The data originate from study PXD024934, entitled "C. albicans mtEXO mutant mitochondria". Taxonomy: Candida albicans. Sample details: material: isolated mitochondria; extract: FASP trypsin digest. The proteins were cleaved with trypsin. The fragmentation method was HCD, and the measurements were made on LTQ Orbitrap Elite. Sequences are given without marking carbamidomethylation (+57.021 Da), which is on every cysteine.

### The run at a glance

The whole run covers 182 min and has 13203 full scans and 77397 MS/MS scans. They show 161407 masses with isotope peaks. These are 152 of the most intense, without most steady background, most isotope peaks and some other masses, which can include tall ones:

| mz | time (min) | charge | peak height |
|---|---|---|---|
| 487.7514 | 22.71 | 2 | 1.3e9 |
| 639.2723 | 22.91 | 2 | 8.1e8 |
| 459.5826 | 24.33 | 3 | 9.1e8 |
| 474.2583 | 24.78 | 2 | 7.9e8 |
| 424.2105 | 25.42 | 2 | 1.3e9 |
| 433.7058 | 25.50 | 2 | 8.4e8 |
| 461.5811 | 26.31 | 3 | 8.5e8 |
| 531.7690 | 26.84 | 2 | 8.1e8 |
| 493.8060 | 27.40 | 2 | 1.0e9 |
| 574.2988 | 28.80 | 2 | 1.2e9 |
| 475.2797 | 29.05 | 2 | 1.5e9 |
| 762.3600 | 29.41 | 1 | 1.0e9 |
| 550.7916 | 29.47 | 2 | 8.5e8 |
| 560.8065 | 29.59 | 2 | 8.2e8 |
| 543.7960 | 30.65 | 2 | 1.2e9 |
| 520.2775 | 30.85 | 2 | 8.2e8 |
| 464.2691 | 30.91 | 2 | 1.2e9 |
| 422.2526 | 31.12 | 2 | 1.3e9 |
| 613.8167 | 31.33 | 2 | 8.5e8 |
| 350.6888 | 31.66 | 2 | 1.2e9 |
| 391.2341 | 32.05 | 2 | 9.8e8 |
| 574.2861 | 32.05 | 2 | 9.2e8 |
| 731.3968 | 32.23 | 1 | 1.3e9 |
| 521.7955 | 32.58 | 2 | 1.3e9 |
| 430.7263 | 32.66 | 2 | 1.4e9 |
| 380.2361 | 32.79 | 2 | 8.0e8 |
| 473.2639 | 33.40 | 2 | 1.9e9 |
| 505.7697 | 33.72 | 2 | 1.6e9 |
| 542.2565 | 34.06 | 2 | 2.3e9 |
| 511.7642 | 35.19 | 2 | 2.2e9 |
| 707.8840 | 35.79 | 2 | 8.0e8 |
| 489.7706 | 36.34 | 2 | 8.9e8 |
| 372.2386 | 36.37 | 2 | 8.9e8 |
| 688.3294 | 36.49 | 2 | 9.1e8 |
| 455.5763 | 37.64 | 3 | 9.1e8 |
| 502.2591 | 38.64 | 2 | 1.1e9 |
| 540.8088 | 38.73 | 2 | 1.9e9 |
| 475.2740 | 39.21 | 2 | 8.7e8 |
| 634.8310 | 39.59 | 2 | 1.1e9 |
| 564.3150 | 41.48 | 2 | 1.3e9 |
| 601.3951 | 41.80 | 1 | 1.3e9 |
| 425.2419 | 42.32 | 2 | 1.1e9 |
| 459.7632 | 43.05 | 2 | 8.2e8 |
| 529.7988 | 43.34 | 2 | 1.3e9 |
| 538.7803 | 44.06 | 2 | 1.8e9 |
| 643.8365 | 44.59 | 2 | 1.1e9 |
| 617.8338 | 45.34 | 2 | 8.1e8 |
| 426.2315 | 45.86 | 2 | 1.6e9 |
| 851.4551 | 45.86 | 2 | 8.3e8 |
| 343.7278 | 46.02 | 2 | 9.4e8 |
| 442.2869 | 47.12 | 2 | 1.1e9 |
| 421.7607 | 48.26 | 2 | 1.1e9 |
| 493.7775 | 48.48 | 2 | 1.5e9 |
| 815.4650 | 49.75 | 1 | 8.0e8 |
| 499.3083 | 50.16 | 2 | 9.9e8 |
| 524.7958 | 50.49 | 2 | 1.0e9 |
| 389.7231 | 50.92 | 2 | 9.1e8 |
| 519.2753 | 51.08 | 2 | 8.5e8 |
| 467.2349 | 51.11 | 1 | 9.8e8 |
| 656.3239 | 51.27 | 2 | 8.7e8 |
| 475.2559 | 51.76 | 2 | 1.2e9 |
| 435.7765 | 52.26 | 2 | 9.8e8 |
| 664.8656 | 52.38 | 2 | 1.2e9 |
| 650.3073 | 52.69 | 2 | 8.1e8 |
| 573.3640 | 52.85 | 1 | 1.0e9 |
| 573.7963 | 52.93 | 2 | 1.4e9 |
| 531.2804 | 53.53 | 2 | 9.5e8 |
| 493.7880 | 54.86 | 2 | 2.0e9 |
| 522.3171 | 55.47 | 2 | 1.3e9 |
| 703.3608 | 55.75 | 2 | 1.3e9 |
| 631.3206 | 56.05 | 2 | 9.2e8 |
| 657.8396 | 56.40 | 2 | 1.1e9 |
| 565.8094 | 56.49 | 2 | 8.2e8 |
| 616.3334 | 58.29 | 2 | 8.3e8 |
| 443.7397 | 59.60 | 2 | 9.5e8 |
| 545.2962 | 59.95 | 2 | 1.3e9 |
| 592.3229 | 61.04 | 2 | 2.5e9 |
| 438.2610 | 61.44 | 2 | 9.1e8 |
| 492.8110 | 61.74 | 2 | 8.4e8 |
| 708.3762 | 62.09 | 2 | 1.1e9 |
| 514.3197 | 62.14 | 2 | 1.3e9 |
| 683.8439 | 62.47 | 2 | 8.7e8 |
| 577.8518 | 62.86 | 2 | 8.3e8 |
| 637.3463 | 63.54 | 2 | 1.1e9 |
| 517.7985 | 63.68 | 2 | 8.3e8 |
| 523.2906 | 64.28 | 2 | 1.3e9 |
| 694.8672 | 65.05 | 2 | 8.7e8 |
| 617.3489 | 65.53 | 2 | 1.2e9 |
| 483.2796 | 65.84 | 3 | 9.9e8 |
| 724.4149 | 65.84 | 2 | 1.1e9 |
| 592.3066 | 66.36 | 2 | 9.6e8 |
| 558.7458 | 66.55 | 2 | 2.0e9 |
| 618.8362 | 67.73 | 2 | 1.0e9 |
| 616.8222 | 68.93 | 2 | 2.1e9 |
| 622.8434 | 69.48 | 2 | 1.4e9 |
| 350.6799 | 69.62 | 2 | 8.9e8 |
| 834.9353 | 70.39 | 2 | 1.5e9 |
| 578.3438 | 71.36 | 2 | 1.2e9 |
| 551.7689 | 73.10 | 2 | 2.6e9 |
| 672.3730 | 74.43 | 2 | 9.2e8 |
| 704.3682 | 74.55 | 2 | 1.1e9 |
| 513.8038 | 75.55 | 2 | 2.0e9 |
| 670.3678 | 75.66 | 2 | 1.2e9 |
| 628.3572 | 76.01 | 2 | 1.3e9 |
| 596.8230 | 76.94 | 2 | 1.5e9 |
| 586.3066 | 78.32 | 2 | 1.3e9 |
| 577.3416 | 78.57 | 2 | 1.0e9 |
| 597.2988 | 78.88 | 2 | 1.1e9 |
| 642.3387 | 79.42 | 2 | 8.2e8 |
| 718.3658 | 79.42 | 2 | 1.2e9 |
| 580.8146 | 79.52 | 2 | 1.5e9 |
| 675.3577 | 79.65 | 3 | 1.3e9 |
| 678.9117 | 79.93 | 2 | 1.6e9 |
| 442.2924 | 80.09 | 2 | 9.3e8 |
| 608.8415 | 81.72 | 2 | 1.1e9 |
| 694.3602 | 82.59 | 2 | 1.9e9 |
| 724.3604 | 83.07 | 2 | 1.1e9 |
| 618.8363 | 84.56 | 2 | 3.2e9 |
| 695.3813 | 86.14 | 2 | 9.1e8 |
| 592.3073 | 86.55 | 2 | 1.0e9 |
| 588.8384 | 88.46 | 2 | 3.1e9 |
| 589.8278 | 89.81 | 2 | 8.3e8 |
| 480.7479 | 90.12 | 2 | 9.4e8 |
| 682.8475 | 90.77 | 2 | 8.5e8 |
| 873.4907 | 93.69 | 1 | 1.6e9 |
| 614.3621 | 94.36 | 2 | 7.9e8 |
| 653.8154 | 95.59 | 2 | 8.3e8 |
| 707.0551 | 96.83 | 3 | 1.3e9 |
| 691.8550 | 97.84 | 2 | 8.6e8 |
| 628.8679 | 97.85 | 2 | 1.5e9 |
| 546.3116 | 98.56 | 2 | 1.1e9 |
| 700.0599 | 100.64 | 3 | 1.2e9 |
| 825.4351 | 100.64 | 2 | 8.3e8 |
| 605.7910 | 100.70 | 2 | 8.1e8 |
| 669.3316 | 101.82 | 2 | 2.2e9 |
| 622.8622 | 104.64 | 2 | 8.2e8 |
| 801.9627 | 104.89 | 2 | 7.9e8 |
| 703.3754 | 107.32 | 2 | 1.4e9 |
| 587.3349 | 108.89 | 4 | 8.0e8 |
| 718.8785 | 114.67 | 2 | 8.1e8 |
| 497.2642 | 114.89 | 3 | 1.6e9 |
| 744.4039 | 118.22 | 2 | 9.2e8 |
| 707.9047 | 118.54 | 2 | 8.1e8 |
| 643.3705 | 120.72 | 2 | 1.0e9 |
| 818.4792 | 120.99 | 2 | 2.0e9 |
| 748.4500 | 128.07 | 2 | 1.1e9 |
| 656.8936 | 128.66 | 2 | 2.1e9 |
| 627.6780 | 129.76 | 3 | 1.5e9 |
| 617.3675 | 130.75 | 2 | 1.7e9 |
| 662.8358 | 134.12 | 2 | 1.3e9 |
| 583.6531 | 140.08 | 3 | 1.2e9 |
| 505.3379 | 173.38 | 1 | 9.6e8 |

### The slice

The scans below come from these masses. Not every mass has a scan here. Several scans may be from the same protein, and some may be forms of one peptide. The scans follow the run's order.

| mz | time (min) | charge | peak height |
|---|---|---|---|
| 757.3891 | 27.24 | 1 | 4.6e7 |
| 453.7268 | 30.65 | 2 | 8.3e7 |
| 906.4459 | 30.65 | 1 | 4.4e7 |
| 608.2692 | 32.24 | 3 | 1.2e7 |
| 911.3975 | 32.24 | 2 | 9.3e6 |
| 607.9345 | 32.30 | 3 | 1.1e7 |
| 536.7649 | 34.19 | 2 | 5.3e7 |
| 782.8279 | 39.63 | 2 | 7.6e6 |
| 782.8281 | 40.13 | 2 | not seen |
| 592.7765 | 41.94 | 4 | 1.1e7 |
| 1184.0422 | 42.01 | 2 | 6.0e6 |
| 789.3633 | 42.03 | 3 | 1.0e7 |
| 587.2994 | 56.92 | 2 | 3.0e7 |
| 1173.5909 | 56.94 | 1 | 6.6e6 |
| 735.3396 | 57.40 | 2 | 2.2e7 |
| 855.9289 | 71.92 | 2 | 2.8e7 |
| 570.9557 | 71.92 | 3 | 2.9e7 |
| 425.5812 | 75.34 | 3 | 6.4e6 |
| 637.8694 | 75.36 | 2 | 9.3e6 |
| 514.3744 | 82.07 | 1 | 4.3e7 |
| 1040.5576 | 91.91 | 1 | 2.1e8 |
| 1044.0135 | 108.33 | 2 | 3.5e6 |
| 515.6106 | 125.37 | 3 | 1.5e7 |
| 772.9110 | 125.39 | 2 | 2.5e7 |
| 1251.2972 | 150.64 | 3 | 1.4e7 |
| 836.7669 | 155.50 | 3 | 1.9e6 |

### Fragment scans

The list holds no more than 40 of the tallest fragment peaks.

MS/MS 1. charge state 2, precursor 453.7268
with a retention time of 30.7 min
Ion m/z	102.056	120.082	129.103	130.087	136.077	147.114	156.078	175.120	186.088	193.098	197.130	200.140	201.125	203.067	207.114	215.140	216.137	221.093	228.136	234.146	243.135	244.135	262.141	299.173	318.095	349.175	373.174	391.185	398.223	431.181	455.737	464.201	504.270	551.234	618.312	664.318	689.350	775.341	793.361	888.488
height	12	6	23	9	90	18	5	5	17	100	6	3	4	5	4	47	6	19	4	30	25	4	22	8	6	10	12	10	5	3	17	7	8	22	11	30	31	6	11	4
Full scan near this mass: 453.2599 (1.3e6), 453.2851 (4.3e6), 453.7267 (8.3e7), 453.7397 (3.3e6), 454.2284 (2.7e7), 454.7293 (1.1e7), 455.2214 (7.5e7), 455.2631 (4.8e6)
Plausible peptides:
1. LELSDDSK | 0.99
Source protein: Mrs7p (MRS7, A0A1D8PCG9)
Matched peaks:
mz,ion
215.140,a2
664.318,y6
234.146,y2
243.135,b2
129.103,y1-H2O
551.234,y5
147.114,y1
102.056,E immonium
793.361,y7
349.175,y3
130.087,y1-NH3
464.201,y4
318.095,int SDD
216.137,y2-H2O
431.181,int LSDD

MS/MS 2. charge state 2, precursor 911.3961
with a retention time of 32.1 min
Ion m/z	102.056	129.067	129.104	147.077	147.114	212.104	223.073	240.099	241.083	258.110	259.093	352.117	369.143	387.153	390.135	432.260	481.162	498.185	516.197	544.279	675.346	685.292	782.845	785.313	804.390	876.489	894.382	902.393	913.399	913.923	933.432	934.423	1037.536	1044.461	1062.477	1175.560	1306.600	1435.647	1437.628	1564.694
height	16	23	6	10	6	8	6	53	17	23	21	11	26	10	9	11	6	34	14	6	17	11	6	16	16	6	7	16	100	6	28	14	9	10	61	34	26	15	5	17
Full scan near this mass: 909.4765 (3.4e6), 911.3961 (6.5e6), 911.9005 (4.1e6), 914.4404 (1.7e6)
Plausible peptides:
1. EQEEMIEEENEREK | 0.99
Source protein: Mrs7p (MRS7, A0A1D8PCG9)
Matched peaks:
mz,ion
1062.477,y8
240.099,b2-H2O
1175.560,y9
498.185,b4-H2O
933.432,y7
1306.600,y10
369.143,b3-H2O
258.110,b2
259.093,int EE
1564.694,y12
241.083,b2-NH3
675.346,y5
902.393,parent-H2O++
102.056,a1
804.390,y6
1435.647,y11
516.197,b4
432.260,y3
1044.461,y8-H2O
387.153,b3
390.135,int EEM
544.279,y4-NH3
147.114,y1
782.845,y12++
129.104,y1-H2O

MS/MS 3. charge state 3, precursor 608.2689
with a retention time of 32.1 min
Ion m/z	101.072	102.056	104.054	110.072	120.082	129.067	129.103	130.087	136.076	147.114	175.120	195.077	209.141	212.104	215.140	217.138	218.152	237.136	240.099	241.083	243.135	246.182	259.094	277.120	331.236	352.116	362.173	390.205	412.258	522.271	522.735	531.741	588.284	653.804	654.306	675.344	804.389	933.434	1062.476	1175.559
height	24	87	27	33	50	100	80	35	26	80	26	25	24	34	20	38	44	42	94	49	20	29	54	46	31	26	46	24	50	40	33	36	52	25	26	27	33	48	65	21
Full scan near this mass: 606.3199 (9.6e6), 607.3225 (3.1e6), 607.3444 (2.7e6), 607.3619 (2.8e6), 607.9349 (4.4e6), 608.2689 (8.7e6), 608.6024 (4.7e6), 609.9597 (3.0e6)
Plausible peptides:
1. EQEEMIEEENEREK isolated at M+1 | 0.98
Source protein: Mrs7p (MRS7, A0A1D8PCG9)
Matched peaks:
mz,ion
240.099,b2-H2O
102.056,a1
147.114,y1
129.103,y1-H2O
1062.476,y8
259.094,int EE
588.284,y9++
241.083,b2-NH3
933.434,y7
531.741,y8++
130.087,y1-NH3
804.389,y6
522.735,y8-H2O++
675.344,y5
104.054,M immonium
654.306,y10++ isotope
653.804,y10++
101.072,Q immonium
1175.559,y9
215.140,int IE-CO
243.135,int IE

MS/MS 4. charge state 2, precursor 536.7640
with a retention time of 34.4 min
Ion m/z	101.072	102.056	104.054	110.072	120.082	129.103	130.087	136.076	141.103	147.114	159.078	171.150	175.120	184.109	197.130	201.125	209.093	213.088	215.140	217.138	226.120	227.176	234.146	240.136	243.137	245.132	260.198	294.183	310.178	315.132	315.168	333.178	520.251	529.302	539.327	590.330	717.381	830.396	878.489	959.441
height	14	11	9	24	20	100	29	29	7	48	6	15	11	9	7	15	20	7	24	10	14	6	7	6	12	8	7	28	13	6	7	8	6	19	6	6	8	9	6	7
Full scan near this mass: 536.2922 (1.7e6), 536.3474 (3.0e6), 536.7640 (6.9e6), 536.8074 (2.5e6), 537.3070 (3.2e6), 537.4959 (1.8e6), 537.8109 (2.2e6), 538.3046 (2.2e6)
Plausible peptides:
1. IEADDPVEGK | 0.99
Source protein: Mrs7p (MRS7, A0A1D8PCG9)
Matched peaks:
mz,ion
129.103,y1-H2O
147.114,y1
130.087,y1-NH3
215.140,a2
529.302,y5
243.137,b2
102.056,E immonium
830.396,y8
333.178,y3
959.441,y9
315.168,y3-H2O

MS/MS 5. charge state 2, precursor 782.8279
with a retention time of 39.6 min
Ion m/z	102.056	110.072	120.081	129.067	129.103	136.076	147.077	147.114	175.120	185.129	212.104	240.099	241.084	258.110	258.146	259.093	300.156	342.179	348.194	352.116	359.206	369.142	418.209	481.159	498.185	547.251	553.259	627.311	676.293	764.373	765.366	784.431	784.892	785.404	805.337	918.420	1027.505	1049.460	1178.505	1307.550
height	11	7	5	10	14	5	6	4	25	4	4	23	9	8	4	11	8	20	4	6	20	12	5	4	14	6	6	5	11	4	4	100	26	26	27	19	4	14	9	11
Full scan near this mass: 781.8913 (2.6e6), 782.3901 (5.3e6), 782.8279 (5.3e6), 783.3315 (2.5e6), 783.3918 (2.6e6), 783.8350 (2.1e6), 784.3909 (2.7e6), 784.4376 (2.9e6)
Against scan 2, this peptide measures about 257.14 Da lighter. The peaks in common include scan 2's b2. Moved by the same mass: scan 2's y3 to 175.120 (y1 here), y5 to 418.209 (y3 here), y6 to 547.251 (y4 here), y7 to 676.293 (y5 here), y8 to 805.337 (y6 here).
Plausible peptides:
1. EQEEMIEEENER | 0.99
Source protein: Mrs7p (MRS7, A0A1D8PCG9)
Matched peaks:
mz,ion
805.337,y6
175.120,y1
240.099,b2-H2O
918.420,y7
498.185,b4-H2O
1049.460,y8
369.142,b3-H2O
102.056,a1
676.293,y5
1307.550,y10
241.084,b2-NH3
1178.505,y9
258.110,b2
547.251,y4
418.209,y3

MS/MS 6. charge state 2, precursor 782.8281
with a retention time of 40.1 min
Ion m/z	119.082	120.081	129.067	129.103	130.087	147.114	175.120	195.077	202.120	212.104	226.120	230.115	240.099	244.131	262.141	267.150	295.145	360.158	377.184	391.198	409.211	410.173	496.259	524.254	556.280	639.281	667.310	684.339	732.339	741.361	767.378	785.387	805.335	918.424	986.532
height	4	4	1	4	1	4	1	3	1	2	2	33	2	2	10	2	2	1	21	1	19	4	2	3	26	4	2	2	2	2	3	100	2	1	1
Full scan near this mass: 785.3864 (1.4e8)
The same precursor as scan 5. The peaks in common include that scan's y1, y6 and y7.
Plausible peptides:
1. EQEEMIEEENER | 0.90
Source protein: Mrs7p (MRS7, A0A1D8PCG9)
Matched peaks:
mz,ion
230.115,a2
805.335,y6
240.099,b2-H2O
175.120,y1
918.424,y7

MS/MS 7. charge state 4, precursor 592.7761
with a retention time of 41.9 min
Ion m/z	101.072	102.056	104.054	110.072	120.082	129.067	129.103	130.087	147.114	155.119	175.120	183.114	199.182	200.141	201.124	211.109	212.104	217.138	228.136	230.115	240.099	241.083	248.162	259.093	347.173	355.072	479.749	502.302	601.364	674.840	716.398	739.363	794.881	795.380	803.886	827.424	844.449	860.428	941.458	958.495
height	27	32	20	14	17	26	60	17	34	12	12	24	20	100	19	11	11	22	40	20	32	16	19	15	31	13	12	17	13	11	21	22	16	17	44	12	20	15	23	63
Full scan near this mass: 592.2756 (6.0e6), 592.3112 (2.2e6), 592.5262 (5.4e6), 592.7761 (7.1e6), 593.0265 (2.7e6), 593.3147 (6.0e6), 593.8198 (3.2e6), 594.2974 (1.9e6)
Plausible peptides:
1. EQEEMIEEENEREKDTVTK isolated at M+2 | 0.85
2. something unlisted | 0.15
Source protein: Mrs7p (MRS7, A0A1D8PCG9)
Matched peaks:
mz,ion
129.103,y1-H2O
803.886,y13++
147.114,y1
240.099,b2-H2O
102.056,a1
101.072,Q immonium
739.363,y12++
230.115,a2
104.054,M immonium
248.162,y2
130.087,y1-NH3
795.380,y13-NH3++
241.083,b2-NH3
794.881,y13-H2O++
860.428,y14++
674.840,y11++

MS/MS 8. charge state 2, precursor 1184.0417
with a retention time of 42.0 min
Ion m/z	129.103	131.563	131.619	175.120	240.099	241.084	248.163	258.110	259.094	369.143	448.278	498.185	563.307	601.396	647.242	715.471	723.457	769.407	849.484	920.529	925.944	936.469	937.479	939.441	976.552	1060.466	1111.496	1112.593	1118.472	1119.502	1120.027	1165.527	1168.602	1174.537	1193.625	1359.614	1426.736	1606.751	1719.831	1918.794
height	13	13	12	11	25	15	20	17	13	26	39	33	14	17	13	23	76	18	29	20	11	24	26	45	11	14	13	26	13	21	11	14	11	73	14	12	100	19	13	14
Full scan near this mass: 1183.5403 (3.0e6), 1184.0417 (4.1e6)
Plausible peptides:
1. EQEEMIEEENEREKDTVTK isolated at M+1 | 0.90
Source protein: Mrs7p (MRS7, A0A1D8PCG9)
Matched peaks:
mz,ion
1174.537,parent-H2O++
448.278,y4
498.185,b4-H2O
369.143,b3-H2O
240.099,b2-H2O
248.163,y2
1606.751,y13
258.110,b2
241.084,b2-NH3
1918.794,b15
563.307,y5
647.242,b5
129.103,y1-H2O
1719.831,y14
976.552,y8
925.944,y15++

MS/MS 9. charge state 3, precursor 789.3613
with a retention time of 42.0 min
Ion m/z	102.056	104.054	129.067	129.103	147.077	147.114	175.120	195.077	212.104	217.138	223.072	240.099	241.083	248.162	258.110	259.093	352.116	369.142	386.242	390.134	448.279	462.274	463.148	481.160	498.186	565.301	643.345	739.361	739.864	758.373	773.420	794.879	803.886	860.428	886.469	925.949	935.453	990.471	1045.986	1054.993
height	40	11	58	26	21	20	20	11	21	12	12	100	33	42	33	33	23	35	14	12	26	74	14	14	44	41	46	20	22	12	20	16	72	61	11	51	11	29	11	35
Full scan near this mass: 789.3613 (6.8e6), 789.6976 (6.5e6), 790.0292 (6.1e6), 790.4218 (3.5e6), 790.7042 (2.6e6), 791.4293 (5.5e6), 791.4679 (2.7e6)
Against scan 2, this peptide measures about 544.28 Da heavier. Shared peaks include scan 2's b2 and y1. Shifted by that mass, divided by the ion's charge: scan 2's y12++ to 1054.993 (y17++ here).
Plausible peptides:
1. EQEEMIEEENEREKDTVTK | 0.99
Source protein: Mrs7p (MRS7, A0A1D8PCG9)
Matched peaks:
mz,ion
240.099,b2-H2O
803.886,y13++
860.428,y14++
925.949,y15++
498.186,b4-H2O
248.162,y2
102.056,a1
1054.993,y17++
369.142,b3-H2O
258.110,b2
241.083,b2-NH3
259.093,int EE
990.471,y16++
448.279,y4
129.103,y1-H2O
739.864,y12++ isotope
147.114,y1
739.361,y12++
794.879,y13-H2O++
390.134,int EEM
1045.986,y17-H2O++
104.054,M immonium
Another precursor seems to contribute: LASEQYKDPELER [z=2] - y1 175.120, y5 643.345, y6 758.373, y7 886.469, b8 935.453

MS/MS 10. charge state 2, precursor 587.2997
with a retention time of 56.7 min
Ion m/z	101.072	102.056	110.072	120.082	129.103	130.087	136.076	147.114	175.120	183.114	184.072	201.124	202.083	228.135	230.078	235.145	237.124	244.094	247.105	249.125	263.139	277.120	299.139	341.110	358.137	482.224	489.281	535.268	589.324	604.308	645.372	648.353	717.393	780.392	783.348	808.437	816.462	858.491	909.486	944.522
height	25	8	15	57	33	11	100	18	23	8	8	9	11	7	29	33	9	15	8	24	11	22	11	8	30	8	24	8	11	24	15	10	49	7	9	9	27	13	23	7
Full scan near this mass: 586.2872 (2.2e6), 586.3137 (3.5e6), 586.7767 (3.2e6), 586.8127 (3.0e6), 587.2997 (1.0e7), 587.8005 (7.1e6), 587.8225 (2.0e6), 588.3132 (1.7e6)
Plausible peptides:
1. NDQVLDNLSR | 0.99
Source protein: Mrs7p (MRS7, A0A1D8PCG9)
Matched peaks:
mz,ion
717.393,y6
358.137,b3
230.078,b2
816.462,y7
101.072,Q immonium
489.281,y4
604.308,y5
175.120,y1
202.083,a2
341.110,b3-NH3
944.522,y8

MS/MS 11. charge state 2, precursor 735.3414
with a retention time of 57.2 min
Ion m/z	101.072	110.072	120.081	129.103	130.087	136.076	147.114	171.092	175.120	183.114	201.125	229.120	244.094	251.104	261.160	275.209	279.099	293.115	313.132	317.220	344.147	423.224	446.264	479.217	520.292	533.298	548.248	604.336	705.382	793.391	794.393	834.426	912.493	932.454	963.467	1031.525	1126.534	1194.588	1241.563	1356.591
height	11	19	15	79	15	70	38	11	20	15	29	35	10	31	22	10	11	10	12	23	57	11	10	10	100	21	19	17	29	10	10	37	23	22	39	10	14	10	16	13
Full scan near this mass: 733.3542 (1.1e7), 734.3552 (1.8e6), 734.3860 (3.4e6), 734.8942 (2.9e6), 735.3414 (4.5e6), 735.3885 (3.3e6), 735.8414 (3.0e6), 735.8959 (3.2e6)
Plausible peptides:
1. LDDYEETASEGIK | 0.99
Source protein: Mrs7p (MRS7, A0A1D8PCG9)
Matched peaks:
mz,ion
129.103,y1-H2O
136.076,Y immonium
344.147,b3
963.467,y9
147.114,y1
834.426,y8
229.120,b2
251.104,int DY-CO
705.382,y7
201.125,a2
317.220,y3
533.298,y5
604.336,y6
1241.563,y11
130.087,y1-NH3
1126.534,y10
1356.591,y12
279.099,int DY
446.264,y4
293.115,int YE

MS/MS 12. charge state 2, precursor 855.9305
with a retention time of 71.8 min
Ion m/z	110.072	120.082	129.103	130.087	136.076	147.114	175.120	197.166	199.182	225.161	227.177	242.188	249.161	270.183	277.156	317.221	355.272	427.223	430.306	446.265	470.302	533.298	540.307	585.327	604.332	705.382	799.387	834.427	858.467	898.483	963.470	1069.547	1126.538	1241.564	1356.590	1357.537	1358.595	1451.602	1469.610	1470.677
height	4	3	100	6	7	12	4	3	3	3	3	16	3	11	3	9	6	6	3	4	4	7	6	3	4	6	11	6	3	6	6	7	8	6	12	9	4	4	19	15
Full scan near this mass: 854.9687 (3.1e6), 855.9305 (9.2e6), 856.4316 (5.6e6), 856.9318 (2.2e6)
Compared with scan 11, the neutral mass is about 241.18 Da heavier. Shared peaks include that scan's y5, y6, y7, y8, y9, y10, y11 and y12. Moved by the same mass: that scan's b2 to 470.302 (b4 here), b3 to 585.327 (b5 here).
Plausible peptides:
1. IKLDDYEETASEGIK | 0.99
Source protein: Mrs7p (MRS7, A0A1D8PCG9)
Matched peaks:
mz,ion
129.103,y1-H2O
242.188,b2
1356.590,y12
147.114,y1
799.387,y14++
317.221,y3
1126.538,y10
136.076,Y immonium
533.298,y5
355.272,b3
834.427,y8
705.382,y7
1241.564,y11
130.087,y1-NH3
963.470,y9
604.332,y6
446.265,y4
470.302,b4
585.327,b5
225.161,b2-NH3

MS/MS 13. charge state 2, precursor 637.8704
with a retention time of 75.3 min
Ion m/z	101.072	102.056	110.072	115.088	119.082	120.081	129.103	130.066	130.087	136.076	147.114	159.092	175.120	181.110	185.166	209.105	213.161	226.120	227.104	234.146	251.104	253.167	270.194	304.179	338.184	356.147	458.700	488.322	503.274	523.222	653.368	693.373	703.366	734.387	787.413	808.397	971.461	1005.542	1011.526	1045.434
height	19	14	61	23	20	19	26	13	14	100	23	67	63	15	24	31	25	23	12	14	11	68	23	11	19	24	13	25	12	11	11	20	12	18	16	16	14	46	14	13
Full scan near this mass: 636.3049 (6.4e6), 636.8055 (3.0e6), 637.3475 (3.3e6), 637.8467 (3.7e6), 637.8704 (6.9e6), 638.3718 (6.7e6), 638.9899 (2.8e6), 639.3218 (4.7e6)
Plausible peptides:
1. LRPFGTDSILR | 0.50
2. something unlisted | 0.50
Source protein: Mrs7p (MRS7, A0A1D8PCG9), if the peptide is right
Matched peaks:
mz,ion
253.167,b2-NH3
175.120,y1
1005.542,y9
488.322,y4
270.194,b2
120.081,F immonium
787.413,b7
503.274,y9++

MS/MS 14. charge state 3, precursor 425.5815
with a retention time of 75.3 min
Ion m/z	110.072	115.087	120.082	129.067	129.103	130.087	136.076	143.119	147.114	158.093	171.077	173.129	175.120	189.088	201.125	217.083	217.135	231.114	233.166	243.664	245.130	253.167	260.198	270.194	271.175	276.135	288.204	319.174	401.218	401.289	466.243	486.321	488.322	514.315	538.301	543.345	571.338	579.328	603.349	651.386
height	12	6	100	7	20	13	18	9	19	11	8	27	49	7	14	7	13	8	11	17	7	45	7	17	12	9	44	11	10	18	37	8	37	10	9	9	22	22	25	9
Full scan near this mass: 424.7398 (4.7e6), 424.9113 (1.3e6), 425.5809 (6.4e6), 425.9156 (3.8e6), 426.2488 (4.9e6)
Plausible peptides:
1. LRPFGTDSILR | 0.99
Source protein: Mrs7p (MRS7, A0A1D8PCG9)
Matched peaks:
mz,ion
120.082,F immonium
175.120,y1
253.167,b2-NH3
288.204,y2
488.322,y4
173.129,int SI-CO
603.349,y5
571.338,b5
401.289,y3
270.194,b2
201.125,int SI
217.135,int PF-CO
271.175,y2-NH3
158.093,y1-NH3
514.315,b4
543.345,a5
486.321,a4
217.083,int TD
189.088,int TD-CO
245.130,int PF

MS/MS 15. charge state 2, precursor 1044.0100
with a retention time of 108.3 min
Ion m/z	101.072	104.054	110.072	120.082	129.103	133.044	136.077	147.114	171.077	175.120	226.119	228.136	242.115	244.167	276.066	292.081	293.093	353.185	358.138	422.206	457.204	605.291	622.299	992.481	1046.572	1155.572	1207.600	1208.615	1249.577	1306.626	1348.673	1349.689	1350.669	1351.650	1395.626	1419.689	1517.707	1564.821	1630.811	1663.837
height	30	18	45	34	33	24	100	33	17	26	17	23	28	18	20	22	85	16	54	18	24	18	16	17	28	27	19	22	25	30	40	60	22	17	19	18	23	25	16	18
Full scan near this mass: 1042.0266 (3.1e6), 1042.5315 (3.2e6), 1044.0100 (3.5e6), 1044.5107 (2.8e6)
Against scan 10, this peptide measures about 913.42 Da heavier. The peaks in common include that scan's b3. Shifted by that mass: scan 10's y5 to 1517.707 (y13 here), y6 to 1630.811 (y14 here).
Plausible peptides:
1. NDQVLDNLSRPQLVAMCN | 0.90
Source protein: Mrs7p (MRS7, A0A1D8PCG9)
Matched peaks:
mz,ion
293.093,y2
358.138,b3
101.072,Q immonium
1155.572,b10
133.044,C(cam) immonium
457.204,b4
1517.707,y13
276.066,y2-NH3
104.054,M immonium
1630.811,y14

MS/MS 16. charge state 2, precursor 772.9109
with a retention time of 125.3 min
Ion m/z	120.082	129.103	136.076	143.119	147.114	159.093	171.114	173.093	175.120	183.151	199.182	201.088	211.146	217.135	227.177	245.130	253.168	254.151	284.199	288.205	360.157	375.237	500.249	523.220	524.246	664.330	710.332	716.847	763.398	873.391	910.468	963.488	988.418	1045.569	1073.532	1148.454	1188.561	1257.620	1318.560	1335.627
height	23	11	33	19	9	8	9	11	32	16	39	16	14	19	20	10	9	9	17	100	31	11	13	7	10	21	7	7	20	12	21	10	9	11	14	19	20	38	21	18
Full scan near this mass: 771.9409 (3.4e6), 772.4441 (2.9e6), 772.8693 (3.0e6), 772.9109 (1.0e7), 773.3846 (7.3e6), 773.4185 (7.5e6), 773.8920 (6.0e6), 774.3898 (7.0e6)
Plausible peptides:
1. LRDDLETWLDLR | 0.90
Source protein: Mrs7p (MRS7, A0A1D8PCG9)
Matched peaks:
mz,ion
288.205,y2
1257.620,b10
175.120,y1
500.249,b4
1045.569,y8
253.168,b2-NH3
159.093,W immonium
Another precursor seems to contribute: IPFDYFVSSDLSR [z=2] - b2 211.146, y3 375.237, y6 664.330, y7 763.398, y8 910.468, y9 1073.532, y10 1188.561, y11 1335.627

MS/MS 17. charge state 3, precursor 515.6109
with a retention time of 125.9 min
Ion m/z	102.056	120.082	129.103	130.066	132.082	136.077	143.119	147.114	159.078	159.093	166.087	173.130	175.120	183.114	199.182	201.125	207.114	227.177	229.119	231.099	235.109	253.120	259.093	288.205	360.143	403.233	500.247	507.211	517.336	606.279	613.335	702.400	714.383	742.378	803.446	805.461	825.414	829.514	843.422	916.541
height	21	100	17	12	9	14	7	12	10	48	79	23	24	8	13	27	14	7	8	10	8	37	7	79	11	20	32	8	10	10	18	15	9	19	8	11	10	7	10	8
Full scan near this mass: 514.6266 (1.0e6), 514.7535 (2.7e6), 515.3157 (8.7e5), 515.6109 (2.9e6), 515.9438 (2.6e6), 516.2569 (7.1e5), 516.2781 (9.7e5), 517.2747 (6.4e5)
The same neutral mass as scan 16, in a different charge state. Recurring here: scan 16's b4, y1 and y2.
Plausible peptides:
1. LRDDLETWLDLR | 0.99
Source protein: Mrs7p (MRS7, A0A1D8PCG9)
Matched peaks:
mz,ion
288.205,y2
159.093,W immonium
500.247,b4
175.120,y1
102.056,E immonium
403.233,y3
742.378,b6
613.335,b5
702.400,y5
843.422,b7
825.414,b7-H2O
714.383,a6
803.446,y6

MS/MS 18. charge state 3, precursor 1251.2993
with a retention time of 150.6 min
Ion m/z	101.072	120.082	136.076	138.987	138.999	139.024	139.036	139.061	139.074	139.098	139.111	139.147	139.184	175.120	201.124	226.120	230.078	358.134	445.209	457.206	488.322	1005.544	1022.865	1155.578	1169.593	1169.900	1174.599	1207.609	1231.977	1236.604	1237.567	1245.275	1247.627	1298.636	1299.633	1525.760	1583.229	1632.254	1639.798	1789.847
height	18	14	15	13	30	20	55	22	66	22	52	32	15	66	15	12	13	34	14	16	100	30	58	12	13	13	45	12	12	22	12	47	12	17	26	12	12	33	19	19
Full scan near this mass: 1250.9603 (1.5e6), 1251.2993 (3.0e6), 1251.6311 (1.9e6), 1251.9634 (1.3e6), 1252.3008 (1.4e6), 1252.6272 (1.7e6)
Plausible peptides:
1. NDQVLDNLSRPQLVAMCNYMNLRPFGTDSILR isolated at M+1 | 0.60
2. something unlisted | 0.40
Source protein: Mrs7p (MRS7, A0A1D8PCG9), if the peptide is right
Matched peaks:
mz,ion
488.322,y4
175.120,y1
1245.275,parent-NH3+++
1174.599,y30+++
358.134,b3
1005.544,y9
101.072,Q immonium
1298.636,y22++
457.206,b4
136.076,Y immonium
120.082,F immonium
230.078,b2
1155.578,b10

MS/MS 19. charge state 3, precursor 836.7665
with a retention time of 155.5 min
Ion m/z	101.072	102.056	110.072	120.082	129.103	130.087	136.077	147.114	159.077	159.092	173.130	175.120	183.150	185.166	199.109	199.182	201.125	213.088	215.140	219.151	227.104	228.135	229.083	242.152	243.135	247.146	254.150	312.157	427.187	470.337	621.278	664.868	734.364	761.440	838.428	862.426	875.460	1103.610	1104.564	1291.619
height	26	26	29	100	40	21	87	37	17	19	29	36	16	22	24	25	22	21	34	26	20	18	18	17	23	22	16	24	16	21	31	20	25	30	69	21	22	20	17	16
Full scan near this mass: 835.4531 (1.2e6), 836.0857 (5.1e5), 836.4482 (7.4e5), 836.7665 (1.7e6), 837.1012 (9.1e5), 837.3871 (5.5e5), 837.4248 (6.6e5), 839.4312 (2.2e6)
Plausible peptides:
1. VIDYEGVDSLSILELQLACSQR | 0.90
Source protein: Mrs7p (MRS7, A0A1D8PCG9)
Matched peaks:
mz,ion
136.077,Y immonium
175.120,y1
621.278,y5
101.072,Q immonium
102.056,E immonium
734.364,y6
185.166,a2
862.426,y7
1104.564,y9

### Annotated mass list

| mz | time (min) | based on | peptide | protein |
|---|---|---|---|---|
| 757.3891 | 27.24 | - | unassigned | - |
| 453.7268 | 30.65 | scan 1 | LELSDDSK | MRS7 |
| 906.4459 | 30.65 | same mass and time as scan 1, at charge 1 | LELSDDSK | MRS7 |
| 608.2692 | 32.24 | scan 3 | EQEEMIEEENEREK isolated at M+1 | MRS7 |
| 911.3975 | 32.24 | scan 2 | EQEEMIEEENEREK | MRS7 |
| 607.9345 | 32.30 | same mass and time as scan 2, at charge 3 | EQEEMIEEENEREK | MRS7 |
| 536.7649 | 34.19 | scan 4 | IEADDPVEGK | MRS7 |
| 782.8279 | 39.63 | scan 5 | EQEEMIEEENER | MRS7 |
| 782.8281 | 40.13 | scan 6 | EQEEMIEEENER | MRS7 |
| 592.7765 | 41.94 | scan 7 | EQEEMIEEENEREKDTVTK isolated at M+2 | MRS7 |
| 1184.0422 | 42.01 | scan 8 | EQEEMIEEENEREKDTVTK isolated at M+1 | MRS7 |
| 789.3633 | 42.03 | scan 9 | EQEEMIEEENEREKDTVTK | MRS7 |
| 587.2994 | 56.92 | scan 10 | NDQVLDNLSR | MRS7 |
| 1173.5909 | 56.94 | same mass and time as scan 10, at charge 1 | NDQVLDNLSR | MRS7 |
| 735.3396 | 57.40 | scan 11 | LDDYEETASEGIK | MRS7 |
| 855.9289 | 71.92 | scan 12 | IKLDDYEETASEGIK | MRS7 |
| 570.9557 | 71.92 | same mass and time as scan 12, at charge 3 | IKLDDYEETASEGIK | MRS7 |
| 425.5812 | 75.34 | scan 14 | LRPFGTDSILR | MRS7 |
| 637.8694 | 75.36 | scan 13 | LRPFGTDSILR (uncertain) | MRS7, if the peptide is right |
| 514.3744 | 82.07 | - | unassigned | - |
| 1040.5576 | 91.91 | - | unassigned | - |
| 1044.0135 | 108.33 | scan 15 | NDQVLDNLSRPQLVAMCN | MRS7 |
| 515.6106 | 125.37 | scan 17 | LRDDLETWLDLR | MRS7 |
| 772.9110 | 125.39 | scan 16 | LRDDLETWLDLR | MRS7 |
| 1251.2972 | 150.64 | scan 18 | NDQVLDNLSRPQLVAMCNYMNLRPFGTDSILR isolated at M+1 (uncertain) | MRS7, if the peptide is right |
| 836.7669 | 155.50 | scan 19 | VIDYEGVDSLSILELQLACSQR | MRS7 |

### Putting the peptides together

- Scans 1, 2, 3, 4, 5, 6, 7, 8, 9, 10, 11, 12, 14, 15, 16, 17 and 19: 12 peptides of Mrs7p (MRS7, A0A1D8PCG9). These scans cover residues 270-287, 291-301, 317-338, 350-361, 410-417, 425-443 and 448-472 of its 508 residues. Scans 13 and 18 may belong here too.